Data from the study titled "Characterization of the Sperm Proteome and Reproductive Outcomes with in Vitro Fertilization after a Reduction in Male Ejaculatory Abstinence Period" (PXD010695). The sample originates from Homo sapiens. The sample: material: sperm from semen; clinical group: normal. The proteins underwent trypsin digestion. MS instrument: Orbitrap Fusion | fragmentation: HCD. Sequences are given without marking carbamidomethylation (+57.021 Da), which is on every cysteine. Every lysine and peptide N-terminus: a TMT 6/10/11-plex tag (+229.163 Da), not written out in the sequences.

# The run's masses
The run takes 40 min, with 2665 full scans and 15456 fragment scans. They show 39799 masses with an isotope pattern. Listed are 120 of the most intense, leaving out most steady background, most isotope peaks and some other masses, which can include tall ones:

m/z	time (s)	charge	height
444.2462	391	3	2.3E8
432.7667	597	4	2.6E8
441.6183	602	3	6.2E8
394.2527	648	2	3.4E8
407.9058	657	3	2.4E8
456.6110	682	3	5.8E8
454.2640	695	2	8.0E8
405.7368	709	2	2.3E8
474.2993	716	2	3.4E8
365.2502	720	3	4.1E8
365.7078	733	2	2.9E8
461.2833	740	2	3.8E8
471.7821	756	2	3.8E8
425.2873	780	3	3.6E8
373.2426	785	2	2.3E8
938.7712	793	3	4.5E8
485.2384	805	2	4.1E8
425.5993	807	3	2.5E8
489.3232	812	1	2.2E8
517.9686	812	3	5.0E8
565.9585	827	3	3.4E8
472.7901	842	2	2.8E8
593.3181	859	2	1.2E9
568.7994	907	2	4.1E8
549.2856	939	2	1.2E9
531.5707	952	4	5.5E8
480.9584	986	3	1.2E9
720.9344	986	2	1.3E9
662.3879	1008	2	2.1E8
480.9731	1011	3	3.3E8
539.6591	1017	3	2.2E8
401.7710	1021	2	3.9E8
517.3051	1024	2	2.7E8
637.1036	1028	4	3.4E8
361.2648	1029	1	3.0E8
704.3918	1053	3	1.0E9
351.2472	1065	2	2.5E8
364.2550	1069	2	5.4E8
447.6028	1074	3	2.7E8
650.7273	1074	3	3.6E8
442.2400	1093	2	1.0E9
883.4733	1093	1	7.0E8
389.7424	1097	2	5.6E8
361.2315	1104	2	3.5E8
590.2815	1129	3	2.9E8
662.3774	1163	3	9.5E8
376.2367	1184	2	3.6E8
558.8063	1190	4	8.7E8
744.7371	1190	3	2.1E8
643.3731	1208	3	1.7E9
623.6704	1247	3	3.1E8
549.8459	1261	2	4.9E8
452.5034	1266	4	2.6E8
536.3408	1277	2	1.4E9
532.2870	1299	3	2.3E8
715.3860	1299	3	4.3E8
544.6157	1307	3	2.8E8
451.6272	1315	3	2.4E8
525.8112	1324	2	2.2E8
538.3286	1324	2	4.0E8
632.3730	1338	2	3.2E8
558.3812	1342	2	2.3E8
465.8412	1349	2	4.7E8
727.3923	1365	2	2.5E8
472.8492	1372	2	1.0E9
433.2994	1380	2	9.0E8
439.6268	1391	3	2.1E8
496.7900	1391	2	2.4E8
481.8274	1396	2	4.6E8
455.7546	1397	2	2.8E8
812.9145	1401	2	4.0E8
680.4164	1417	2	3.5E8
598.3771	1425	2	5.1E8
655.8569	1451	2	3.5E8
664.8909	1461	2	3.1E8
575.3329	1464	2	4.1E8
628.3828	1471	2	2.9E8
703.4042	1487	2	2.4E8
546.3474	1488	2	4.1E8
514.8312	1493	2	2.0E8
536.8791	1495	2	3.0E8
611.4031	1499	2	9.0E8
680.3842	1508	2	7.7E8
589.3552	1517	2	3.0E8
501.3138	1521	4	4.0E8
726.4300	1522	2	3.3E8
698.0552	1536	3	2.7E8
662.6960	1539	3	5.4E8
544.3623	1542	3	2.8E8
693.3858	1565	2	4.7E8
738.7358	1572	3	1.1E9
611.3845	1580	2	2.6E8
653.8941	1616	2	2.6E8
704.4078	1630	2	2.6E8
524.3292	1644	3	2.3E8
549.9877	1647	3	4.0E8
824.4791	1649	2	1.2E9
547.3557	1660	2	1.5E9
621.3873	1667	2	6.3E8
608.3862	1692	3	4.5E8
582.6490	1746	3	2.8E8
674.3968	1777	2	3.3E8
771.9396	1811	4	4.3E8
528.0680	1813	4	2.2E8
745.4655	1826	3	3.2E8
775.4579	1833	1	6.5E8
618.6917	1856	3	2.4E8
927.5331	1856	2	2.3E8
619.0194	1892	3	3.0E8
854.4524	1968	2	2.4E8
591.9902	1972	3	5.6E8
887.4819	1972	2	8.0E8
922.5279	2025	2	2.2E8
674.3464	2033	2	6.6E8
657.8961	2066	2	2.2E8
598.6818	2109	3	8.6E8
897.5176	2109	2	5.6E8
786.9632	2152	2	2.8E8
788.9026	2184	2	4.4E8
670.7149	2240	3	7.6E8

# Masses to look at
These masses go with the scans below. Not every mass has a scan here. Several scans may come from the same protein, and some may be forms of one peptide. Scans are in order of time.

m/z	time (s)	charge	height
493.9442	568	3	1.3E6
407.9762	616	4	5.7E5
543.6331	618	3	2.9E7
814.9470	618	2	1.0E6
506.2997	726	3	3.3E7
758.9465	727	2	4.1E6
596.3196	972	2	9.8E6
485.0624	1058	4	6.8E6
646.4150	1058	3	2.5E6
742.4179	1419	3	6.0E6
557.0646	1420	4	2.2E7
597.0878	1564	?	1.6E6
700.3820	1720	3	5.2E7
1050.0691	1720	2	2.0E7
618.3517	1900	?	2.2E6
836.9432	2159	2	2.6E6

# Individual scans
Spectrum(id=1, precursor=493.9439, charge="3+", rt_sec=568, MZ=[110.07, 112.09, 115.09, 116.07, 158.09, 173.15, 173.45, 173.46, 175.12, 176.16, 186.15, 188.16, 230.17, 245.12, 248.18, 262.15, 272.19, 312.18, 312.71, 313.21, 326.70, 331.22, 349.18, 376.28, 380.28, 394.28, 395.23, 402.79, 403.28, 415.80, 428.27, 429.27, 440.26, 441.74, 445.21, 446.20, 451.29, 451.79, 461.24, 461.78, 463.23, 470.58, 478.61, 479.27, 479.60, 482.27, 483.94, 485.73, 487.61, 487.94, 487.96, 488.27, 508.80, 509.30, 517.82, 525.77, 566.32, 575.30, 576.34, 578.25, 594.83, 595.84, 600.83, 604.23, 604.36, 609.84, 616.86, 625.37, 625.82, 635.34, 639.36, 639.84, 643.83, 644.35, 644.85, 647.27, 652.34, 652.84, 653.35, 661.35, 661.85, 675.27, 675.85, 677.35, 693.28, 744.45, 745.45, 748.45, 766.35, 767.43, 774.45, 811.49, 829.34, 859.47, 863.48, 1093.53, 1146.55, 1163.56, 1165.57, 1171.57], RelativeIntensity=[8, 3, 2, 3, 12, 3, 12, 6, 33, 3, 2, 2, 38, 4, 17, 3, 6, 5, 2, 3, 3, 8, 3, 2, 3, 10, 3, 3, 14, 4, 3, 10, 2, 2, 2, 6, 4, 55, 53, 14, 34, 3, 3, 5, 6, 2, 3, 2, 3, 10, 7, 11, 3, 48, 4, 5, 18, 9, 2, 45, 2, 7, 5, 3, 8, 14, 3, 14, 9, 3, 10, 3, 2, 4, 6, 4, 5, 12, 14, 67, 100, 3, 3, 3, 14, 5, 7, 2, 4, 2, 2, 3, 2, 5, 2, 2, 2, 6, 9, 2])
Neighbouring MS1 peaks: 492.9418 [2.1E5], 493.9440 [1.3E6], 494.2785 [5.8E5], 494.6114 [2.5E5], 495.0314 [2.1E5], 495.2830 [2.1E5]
Ions assigned:
y1 +R 175.12
y2 +S 262.15
y3 +S 349.18
y4 +N 463.23
y5 +D 578.25
y6 +N(deam) 693.28
y7^2+ +K 525.77
y8^2+ +V 575.30
b1 +T 331.22
b3^2+ +VK 394.28
b4^2+ +N(deam) 451.79
b5^2+ +D 509.30
b6^2+ +N 566.32
b7^2+ +S 609.84
y1-NH3 158.09
y2-NH3 245.12
y4-H2O 445.21
y4-NH3 446.20
y6-H2O 675.27
b7-H2O^2+ 600.83
b8-H2O^2+ 644.35
precursor-H2O^3+ 487.94
imm R-NH3 112.09
intact tag 230.17
precursor-H2O^3+ isotope 488.27
b8-H2O^2+ isotope 644.85
ID: TVKN(deam)DNSSR, 0.99
Protein: Myosin-9 (MYH9, P35579) (or a close relative)

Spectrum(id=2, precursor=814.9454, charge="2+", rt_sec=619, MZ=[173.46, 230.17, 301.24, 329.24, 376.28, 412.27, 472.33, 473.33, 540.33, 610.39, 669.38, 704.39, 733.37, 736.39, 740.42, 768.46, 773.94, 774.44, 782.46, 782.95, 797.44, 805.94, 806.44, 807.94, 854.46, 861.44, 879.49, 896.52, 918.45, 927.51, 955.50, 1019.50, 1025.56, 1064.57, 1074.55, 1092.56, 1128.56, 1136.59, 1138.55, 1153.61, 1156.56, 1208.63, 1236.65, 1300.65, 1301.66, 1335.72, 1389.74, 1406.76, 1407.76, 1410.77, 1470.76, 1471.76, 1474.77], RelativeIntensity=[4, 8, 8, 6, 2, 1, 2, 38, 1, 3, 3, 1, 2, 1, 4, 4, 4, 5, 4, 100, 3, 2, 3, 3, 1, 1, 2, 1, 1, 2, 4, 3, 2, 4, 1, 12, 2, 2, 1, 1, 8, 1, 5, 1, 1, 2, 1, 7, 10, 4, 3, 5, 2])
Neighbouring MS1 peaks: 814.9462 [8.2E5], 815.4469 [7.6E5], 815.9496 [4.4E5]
Ions assigned:
y1 +K 376.28
y2 +P 473.33
y3 +H 610.39
y5 +GT 768.46
y6 +Q 896.52
y7 +E 1025.56
y8 +Q 1153.61
y9 +M(ox) 1300.65
b1 +V 329.24
b4 +M(ox)QE 733.37
b5 +Q 861.44
b6 +G 918.45
b7 +T 1019.50
b8 +H 1156.56
y6-NH3 879.49
y8-NH3 1136.59
y9-CH4SO 1236.65
b2-CH4SO 412.27
b3-CH4SO 540.33
b4-CH4SO 669.38
b5-CH4SO 797.44
b6-CH4SO 854.46
b7-CH4SO 955.50
b8-CH4SO 1092.56
b8-H2O 1138.55
a1 301.24
a8 1128.56
precursor-CH4SO^2+ 782.95
precursor-H2O^2+ 805.94
precursor-NH3^2+ 806.44
intact tag 230.17
y9 isotope 1301.66
ID: VM(ox)QEQGTHPK, 0.99
Protein: Myosin-9 (MYH9, P35579)

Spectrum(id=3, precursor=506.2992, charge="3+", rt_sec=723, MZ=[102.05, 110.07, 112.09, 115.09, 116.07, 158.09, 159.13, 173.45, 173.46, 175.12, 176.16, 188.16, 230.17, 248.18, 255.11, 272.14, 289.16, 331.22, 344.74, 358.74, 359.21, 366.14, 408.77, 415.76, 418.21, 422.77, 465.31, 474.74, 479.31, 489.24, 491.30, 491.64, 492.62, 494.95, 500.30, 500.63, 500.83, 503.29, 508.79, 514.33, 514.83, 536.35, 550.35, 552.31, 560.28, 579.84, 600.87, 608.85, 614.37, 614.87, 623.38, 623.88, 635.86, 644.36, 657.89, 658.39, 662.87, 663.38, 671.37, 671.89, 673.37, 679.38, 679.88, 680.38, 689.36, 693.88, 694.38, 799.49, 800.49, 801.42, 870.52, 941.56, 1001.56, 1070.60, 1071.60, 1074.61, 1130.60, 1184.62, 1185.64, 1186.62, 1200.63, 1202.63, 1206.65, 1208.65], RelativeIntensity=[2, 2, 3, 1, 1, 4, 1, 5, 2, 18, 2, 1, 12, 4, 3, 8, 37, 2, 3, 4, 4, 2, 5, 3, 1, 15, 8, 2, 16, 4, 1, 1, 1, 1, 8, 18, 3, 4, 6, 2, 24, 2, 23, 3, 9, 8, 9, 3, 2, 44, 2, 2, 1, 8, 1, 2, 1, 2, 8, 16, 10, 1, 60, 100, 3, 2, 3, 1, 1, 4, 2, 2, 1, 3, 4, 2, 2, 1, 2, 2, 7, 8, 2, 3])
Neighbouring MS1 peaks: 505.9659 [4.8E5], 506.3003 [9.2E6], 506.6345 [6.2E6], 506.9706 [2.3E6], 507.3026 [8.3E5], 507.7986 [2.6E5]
Ions assigned:
y1 +R 175.12
y2 +N 289.16
y3 +E 418.21
y4 +A 489.24
y5 +A 560.28
y6 +L 673.37
y7 +Q 801.42
y8^2+ +K 579.84
b1 +E 359.21
b2^2+ +K 358.74
b3^2+ +Q 422.77
b4^2+ +L 479.31
b5^2+ +A 514.83
b6^2+ +A 550.35
b7^2+ +E 614.87
b8^2+ +N 671.89
y1-NH3 158.09
y2-NH3 272.14
b8-NH3^2+ 663.38
a1 331.22
precursor-H2O^3+ 500.30
precursor-NH3^3+ 500.63
imm E 102.05
imm R-NH3 112.09
intact tag 230.17
ID: EKQLAAENR, 0.99
Protein: Myosin-9 (MYH9, P35579)

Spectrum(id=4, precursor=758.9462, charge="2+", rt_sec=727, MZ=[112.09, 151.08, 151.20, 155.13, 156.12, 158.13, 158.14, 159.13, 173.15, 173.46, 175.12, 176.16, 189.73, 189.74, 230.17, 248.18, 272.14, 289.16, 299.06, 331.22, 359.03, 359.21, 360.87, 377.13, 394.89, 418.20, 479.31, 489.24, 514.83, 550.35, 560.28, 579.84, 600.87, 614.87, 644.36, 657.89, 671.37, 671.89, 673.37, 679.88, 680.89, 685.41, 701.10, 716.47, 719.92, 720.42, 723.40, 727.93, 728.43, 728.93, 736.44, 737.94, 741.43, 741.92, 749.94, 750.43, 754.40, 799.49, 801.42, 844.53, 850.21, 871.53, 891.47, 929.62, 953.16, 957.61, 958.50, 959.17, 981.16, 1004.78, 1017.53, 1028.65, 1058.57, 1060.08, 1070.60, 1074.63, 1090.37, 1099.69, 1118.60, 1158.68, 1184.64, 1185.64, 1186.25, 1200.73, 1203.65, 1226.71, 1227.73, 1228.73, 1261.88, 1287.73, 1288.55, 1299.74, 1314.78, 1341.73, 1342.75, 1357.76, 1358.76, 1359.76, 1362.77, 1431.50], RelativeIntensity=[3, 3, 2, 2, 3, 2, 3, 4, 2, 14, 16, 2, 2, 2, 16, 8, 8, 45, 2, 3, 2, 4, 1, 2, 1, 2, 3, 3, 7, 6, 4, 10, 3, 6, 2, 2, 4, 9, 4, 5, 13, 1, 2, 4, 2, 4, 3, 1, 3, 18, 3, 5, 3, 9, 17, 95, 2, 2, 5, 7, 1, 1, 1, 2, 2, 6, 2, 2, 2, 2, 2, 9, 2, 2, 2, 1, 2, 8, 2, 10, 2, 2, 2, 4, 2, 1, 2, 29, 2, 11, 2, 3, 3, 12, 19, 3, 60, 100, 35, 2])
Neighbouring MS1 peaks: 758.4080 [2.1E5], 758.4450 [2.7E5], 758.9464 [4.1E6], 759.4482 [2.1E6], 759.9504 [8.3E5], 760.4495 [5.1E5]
Same neutral mass as scan 3, at another charge and at about the same time. Recurring here: scan 3's y1, y2, y3, y4, y5, y6, y7 and y8^2+.
Ions assigned:
y1 +R 175.12
y2 +N 289.16
y3 +E 418.20
y4 +A 489.24
y5 +A 560.28
y6 +L 673.37
y7 +Q 801.42
y8 +K 1158.68
y8^2+ 579.84
b1 +E 359.21
b2 +K 716.47
b3 +Q 844.53
b4 +L 957.61
b4^2+ 479.31
b5 +A 1028.65
b5^2+ 514.83
b6 +A 1099.69
b6^2+ 550.35
b7 +E 1228.73
b7^2+ 614.87
b8^2+ +N 671.89
y2-NH3 272.14
a1 331.22
a4 929.62
a7 1200.73
precursor-H2O^2+ 749.94
precursor-NH3^2+ 750.43
imm R-NH3 112.09
intact tag 230.17
ID: EKQLAAENR, 0.99
Protein: Myosin-9 (MYH9, P35579)

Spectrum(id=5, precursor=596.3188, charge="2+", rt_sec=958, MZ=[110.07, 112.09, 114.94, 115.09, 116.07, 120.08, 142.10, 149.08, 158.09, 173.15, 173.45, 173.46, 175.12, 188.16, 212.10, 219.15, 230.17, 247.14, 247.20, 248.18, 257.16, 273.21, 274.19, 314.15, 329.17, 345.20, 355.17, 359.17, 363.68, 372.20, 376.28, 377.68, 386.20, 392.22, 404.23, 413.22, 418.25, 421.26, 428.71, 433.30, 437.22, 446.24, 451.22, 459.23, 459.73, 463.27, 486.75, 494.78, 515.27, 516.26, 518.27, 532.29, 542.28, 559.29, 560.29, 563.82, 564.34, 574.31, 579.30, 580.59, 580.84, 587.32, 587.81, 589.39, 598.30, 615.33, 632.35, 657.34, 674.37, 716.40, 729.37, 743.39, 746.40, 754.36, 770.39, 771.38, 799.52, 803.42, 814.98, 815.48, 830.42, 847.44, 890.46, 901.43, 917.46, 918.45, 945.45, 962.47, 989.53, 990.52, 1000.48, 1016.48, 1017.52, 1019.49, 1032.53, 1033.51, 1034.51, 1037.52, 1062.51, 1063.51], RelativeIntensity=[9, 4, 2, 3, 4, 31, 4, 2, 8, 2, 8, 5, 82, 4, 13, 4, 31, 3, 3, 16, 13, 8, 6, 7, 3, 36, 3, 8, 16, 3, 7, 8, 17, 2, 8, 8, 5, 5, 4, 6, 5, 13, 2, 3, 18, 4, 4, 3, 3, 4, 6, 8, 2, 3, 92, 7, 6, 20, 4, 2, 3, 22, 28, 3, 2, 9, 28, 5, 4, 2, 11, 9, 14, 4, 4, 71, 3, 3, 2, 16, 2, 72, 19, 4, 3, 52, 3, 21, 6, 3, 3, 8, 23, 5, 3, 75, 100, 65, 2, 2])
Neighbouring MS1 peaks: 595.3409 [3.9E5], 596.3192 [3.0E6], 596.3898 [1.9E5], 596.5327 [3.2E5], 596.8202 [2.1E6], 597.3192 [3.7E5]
Ions assigned:
y1 +R 175.12
y2 +V 274.19
y3 +F 421.26
y5 +PN 632.35
y6 +N 746.40
y7 +T 847.44
b1 +N(deam) 345.20
b2 +T 446.24
b3 +N 560.29
b4 +P 657.34
b5 +N 771.38
b6 +F 918.45
b7 +V 1017.52
y1-NH3 158.09
y2-NH3 257.16
y3-NH3 404.23
y4-NH3 518.27
y5-NH3 615.33
y6-NH3 729.37
y7-NH3 830.42
b3-H2O 542.28
b5-NH3 754.36
b6-NH3 901.43
a2 418.25
a3 532.29
a5 743.39
a6 890.46
a7 989.53
precursor-H2O^2+ 587.32
precursor-NH3^2+ 587.81
internal NP 212.10
internal FV-CO 219.15
internal FV 247.14
internal PNF 359.17
imm R-NH3 112.09
imm F 120.08
intact tag 230.17
ID: N(deam)TNPNFVR, 0.99
Protein: Myosin-9 (MYH9, P35579) (or a close relative)

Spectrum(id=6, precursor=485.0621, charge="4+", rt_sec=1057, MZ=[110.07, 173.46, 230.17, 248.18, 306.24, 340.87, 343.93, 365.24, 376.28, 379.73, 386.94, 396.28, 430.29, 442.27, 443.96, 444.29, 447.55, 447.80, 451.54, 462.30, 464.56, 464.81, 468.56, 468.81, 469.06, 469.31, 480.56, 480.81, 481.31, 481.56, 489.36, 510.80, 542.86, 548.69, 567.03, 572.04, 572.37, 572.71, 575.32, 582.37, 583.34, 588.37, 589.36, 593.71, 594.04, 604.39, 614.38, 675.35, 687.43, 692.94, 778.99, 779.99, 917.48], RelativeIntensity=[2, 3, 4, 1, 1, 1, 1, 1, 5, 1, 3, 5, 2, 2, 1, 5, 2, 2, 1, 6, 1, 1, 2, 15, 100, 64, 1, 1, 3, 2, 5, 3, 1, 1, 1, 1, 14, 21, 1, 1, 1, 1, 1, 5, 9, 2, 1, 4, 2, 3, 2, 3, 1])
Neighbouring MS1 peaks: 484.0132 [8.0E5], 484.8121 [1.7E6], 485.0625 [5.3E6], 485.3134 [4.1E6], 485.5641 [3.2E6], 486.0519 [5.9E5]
Ions assigned:
y1 +K 376.28
y2 +L 489.36
y3 +D 604.39
b4^3+ 396.28
y4-CH4SO 687.43
precursor-CH4SO^4+ 469.06
precursor-H2O^4+ 480.56
precursor-NH3^4+ 480.81
intact tag 230.17
precursor-CH4SO^4+ isotope 469.31
ID: KKLEM(ox)DLK, 0.90
Protein: Myosin-9 (MYH9, P35579)

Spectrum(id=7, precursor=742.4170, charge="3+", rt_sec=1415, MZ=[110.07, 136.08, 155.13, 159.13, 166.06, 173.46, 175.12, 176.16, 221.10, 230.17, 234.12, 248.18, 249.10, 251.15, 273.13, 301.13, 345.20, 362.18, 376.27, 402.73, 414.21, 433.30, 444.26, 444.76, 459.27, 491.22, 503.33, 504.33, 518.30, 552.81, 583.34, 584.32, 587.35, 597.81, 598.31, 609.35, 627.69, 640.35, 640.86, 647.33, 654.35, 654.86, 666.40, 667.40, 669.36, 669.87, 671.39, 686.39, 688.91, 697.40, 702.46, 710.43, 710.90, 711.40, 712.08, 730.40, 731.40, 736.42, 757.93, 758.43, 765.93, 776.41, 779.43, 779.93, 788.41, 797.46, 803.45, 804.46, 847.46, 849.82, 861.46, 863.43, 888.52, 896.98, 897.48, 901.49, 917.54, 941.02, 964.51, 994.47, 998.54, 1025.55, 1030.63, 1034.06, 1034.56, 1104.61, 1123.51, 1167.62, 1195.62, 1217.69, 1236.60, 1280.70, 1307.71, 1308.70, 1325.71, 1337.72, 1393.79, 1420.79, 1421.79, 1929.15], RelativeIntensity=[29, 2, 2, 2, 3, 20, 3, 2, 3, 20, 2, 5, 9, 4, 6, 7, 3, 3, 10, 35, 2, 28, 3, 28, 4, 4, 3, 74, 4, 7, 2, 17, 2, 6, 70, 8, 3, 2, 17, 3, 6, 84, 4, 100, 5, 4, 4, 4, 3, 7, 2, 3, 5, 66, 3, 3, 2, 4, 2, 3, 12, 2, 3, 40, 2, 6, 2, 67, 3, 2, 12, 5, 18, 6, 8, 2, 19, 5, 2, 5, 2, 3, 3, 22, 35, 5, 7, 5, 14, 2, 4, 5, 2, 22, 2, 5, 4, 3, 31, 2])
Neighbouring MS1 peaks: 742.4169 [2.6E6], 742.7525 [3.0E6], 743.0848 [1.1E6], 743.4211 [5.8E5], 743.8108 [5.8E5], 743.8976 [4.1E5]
Ions assigned:
y1 +K 376.27
y2 +G 433.30
y3 +A 504.33
y4 +Y 667.40
y5 +H 804.46
y5^2+ 402.73
y6 +I 917.54
y6^2+ 459.27
y7 +I 1030.63
y9 +FC 1337.72
y12^2+ +KAD 941.02
y12^3+ 627.69
b1 +D 345.20
b2 +K 702.46
b4 +AD 888.52
b4^2+ 444.76
b5^2+ +F 518.30
b6 +C 1195.62
b6^2+ 598.31
b7 +I 1308.70
b7^2+ 654.86
b8 +I 1421.79
b8^2+ 711.40
b9^2+ +H 779.93
b10^2+ +Y 861.46
b11^2+ +A 896.98
a6 1167.62
a7 1280.70
a8 1393.79
precursor-H2O^3+ 736.42
internal IH 251.15
internal HY-CO 273.13
internal HY 301.13
internal IHY 414.21
imm H 110.07
imm Y 136.08
intact tag 230.17
b11^2+ isotope 897.48
ID: DKADFCIIHYAGK, 0.99
Protein: Myosin-9 (MYH9, P35579) (or a close relative)

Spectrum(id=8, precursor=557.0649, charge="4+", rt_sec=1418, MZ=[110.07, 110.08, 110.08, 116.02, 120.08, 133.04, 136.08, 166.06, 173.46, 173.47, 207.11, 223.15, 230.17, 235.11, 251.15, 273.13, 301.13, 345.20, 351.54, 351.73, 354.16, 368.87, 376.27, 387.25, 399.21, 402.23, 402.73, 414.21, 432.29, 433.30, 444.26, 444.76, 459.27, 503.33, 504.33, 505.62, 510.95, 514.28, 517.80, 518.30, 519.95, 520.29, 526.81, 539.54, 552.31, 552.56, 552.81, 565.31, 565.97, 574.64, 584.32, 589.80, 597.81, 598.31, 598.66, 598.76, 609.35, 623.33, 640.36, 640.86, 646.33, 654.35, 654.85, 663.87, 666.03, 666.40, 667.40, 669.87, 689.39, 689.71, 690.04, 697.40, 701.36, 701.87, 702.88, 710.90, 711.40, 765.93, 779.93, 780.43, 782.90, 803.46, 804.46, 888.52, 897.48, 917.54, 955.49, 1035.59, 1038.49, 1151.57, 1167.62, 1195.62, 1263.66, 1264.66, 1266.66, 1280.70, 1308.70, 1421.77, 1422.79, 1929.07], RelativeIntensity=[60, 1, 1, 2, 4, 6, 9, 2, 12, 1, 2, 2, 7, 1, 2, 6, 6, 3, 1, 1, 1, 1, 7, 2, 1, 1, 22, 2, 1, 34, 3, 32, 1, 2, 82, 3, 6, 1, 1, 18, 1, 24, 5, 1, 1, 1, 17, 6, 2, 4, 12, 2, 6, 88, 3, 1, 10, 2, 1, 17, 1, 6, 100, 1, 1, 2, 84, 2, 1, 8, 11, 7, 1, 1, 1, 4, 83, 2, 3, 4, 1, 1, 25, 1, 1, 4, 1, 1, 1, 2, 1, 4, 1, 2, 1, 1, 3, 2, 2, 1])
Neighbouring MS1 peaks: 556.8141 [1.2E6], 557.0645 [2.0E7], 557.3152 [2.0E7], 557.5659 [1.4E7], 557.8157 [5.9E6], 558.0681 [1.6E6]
The same neutral mass as scan 7, in a different charge state and at about the same time. Shared peaks include scan 7's y1, y2, y3, y4, y5, y5^2+, y6 and y6^2+.
Ions assigned:
y1 +K 376.27
y2 +G 433.30
y3 +A 504.33
y4 +Y 667.40
y5 +H 804.46
y5^2+ 402.73
y6 +I 917.54
y6^2+ 459.27
b1 +D 345.20
b2^2+ +K 351.73
b3^2+ +A 387.25
b4 +D 888.52
b4^2+ 444.76
b5 +F 1035.59
b5^2+ 518.30
b6 +C 1195.62
b6^2+ 598.31
b7 +I 1308.70
b7^2+ 654.85
b8 +I 1421.77
b8^2+ 711.40
b9^2+ +H 779.93
b9^3+ 520.29
b10^3+ +Y 574.64
b6-NH3^2+ 589.80
b8-NH3^2+ 702.88
a6 1167.62
a7 1280.70
precursor-H2O^4+ 552.56
precursor-NH3^4+ 552.81
internal YA-CO 207.11
internal IH-CO 223.15
internal YA 235.11
internal IH 251.15
internal HY-CO 273.13
internal HY 301.13
internal IHY 414.21
imm H 110.07
imm F 120.08
imm C(cam) 133.04
imm Y 136.08
intact tag 230.17
b9^2+ isotope 780.43
ID: DKADFCIIHYAGK, 0.99
Protein: Myosin-9 (MYH9, P35579) (or a close relative)

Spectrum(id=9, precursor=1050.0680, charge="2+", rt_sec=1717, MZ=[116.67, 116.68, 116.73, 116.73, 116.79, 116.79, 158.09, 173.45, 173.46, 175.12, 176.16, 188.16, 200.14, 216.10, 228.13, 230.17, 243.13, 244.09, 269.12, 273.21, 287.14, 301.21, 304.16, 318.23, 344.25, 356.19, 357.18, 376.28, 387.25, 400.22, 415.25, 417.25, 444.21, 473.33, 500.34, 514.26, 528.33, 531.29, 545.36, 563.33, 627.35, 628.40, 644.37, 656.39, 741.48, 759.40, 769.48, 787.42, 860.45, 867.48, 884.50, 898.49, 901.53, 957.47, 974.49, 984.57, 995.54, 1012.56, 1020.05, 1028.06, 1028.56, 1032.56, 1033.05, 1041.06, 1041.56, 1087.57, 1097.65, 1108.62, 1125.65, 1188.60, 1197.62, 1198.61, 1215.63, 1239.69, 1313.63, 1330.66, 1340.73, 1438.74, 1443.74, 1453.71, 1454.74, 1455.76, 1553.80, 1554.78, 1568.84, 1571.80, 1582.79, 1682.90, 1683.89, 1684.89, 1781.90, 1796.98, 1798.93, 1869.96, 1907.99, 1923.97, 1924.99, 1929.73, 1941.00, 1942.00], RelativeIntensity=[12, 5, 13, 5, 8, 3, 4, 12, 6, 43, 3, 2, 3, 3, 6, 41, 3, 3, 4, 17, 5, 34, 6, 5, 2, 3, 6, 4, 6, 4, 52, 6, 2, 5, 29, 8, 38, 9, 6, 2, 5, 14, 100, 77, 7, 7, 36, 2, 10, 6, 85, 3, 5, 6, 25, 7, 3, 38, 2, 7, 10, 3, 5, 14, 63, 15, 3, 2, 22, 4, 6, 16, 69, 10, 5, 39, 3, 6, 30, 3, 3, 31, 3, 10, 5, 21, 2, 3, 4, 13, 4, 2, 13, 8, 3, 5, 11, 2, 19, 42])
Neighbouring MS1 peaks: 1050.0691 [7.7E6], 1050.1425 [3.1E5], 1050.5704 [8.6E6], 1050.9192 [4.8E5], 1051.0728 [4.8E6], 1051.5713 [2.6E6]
Ions assigned:
y1 +R 175.12
y2 +E 304.16
y3 +L 417.25
y4 +N 531.29
y5 +L 644.37
y6 +D 759.40
y7 +T 860.45
y8 +N 974.49
y9 +I 1087.57
y10 +Q 1215.63
y11 +D 1330.66
y12 +I 1443.74
y13 +Q 1571.80
y14 +L 1684.89
y15 +N 1798.93
b1 +A 301.21
b2 +N 415.25
b3 +L 528.33
b4 +Q 656.39
b5 +I 769.48
b6 +D 884.50
b7 +Q 1012.56
b8 +I 1125.65
b9 +N 1239.69
b10 +T 1340.73
b11 +D 1455.76
b12 +L 1568.84
b13 +N 1682.90
y1-NH3 158.09
y2-NH3 287.14
y3-NH3 400.22
y4-NH3 514.26
y5-NH3 627.35
y8-NH3 957.47
y10-H2O 1197.62
y10-NH3 1198.61
y11-NH3 1313.63
y13-H2O 1553.80
y13-NH3 1554.78
y15-NH3 1781.90
b6-NH3 867.48
b7-NH3 995.54
b8-NH3 1108.62
b11-NH3 1438.74
b15-NH3 1907.99
a1 273.21
a2 387.25
a3 500.34
a4 628.40
a5 741.48
a7 984.57
a8 1097.65
precursor-H2O^2+ 1041.06
precursor-NH3^2+ 1041.56
internal NL-CO 200.14
internal NT 216.10
internal NL 228.13
internal LE 243.13
internal DQ 244.09
internal NLQ 356.19
internal QID 357.18
internal INTD 444.21
intact tag 230.17
b13 isotope 1683.89
ID: ANLQIDQINTDLNLER, 0.99
Protein: Myosin-9 (MYH9, P35579)

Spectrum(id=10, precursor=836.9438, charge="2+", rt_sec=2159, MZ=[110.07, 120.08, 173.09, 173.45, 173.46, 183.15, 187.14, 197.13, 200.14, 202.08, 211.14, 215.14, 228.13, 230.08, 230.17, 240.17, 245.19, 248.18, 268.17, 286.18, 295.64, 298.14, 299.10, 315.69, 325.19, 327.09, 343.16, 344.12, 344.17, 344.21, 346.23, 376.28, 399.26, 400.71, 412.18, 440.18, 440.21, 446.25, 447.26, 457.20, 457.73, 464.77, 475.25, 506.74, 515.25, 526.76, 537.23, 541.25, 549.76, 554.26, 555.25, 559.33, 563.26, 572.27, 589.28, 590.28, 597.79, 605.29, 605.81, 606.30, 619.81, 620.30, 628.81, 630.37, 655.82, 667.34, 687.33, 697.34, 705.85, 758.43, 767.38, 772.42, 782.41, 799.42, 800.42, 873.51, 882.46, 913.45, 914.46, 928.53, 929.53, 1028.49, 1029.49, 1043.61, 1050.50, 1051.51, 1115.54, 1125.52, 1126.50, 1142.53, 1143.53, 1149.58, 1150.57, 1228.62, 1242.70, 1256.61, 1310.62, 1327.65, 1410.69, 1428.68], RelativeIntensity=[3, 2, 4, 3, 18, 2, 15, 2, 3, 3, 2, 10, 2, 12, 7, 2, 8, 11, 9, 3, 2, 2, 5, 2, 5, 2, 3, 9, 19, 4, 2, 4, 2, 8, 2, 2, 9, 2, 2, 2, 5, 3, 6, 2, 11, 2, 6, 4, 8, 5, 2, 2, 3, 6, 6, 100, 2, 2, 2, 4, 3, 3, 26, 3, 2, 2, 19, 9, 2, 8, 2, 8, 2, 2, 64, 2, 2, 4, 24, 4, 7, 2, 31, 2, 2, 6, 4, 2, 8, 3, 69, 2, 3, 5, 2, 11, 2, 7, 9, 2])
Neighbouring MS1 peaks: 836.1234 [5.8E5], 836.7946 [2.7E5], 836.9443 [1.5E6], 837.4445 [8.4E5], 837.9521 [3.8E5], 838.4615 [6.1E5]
Ions assigned:
y2 +LL 245.19
y3 +T 346.23
b1 +N 344.21
b2 +M 475.25
b3 +D 590.28
b4 +P 687.33
b5 +L 800.42
b6 +N 914.46
b7 +D 1029.49
b8 +N 1143.53
b9 +I 1256.61
b10 +A 1327.65
y4-H2O 399.26
b3-H2O 572.27
b5-H2O 782.41
b8-H2O 1125.52
b8-NH3 1126.50
b10-NH3 1310.62
b11-H2O 1410.69
a2 447.26
a5 772.42
a8 1115.54
a9 1228.62
internal AT 173.09
internal PL-CO 183.15
internal TL-CO 187.14
internal TL-H2O 197.13
internal LN-CO 200.14
internal ND-CO 202.08
internal PL 211.14
internal TL 215.14
internal LN 228.13
internal ND 230.08
internal IAT-H2O 268.17
internal IAT 286.18
internal PLN 325.19
internal LND 343.16
internal NDN 344.12
internal DPLN 440.21
internal LNDN 457.20
internal PLNDN 554.26
internal PLNDNI 667.34
intact tag 230.17
ID: NMDPLNDNIATLL, 0.99
Protein: Myosin-9 (MYH9, P35579)

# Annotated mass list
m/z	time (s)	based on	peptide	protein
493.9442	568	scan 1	TVKN(deam)DNSSR	MYH9 (or a close relative)
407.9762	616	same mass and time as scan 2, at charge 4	VM(ox)QEQGTHPK	MYH9
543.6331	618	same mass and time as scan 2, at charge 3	VM(ox)QEQGTHPK	MYH9
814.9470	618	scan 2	VM(ox)QEQGTHPK	MYH9
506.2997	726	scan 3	EKQLAAENR	MYH9
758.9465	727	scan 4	EKQLAAENR	MYH9
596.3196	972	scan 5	N(deam)TNPNFVR	MYH9 (or a close relative)
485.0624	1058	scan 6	KKLEM(ox)DLK	MYH9
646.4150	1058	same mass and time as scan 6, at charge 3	KKLEM(ox)DLK	MYH9
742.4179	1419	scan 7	DKADFCIIHYAGK	MYH9 (or a close relative)
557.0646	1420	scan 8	DKADFCIIHYAGK	MYH9 (or a close relative)
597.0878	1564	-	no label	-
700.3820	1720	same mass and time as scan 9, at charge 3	ANLQIDQINTDLNLER	MYH9
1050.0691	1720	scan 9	ANLQIDQINTDLNLER	MYH9
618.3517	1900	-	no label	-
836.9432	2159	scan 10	NMDPLNDNIATLL	MYH9

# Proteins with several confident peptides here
- Scans 1, 2, 3, 4, 5, 6, 7, 8, 9 and 10: 8 peptides of Myosin-9 (MYH9, P35579). These scans cover residues 226-234, 546-555, 564-576, 588-600, 663-670, 859-867, 1613-1620 and 1755-1770 of its 1960 residues. 3 of the peptides could also come from a close relative.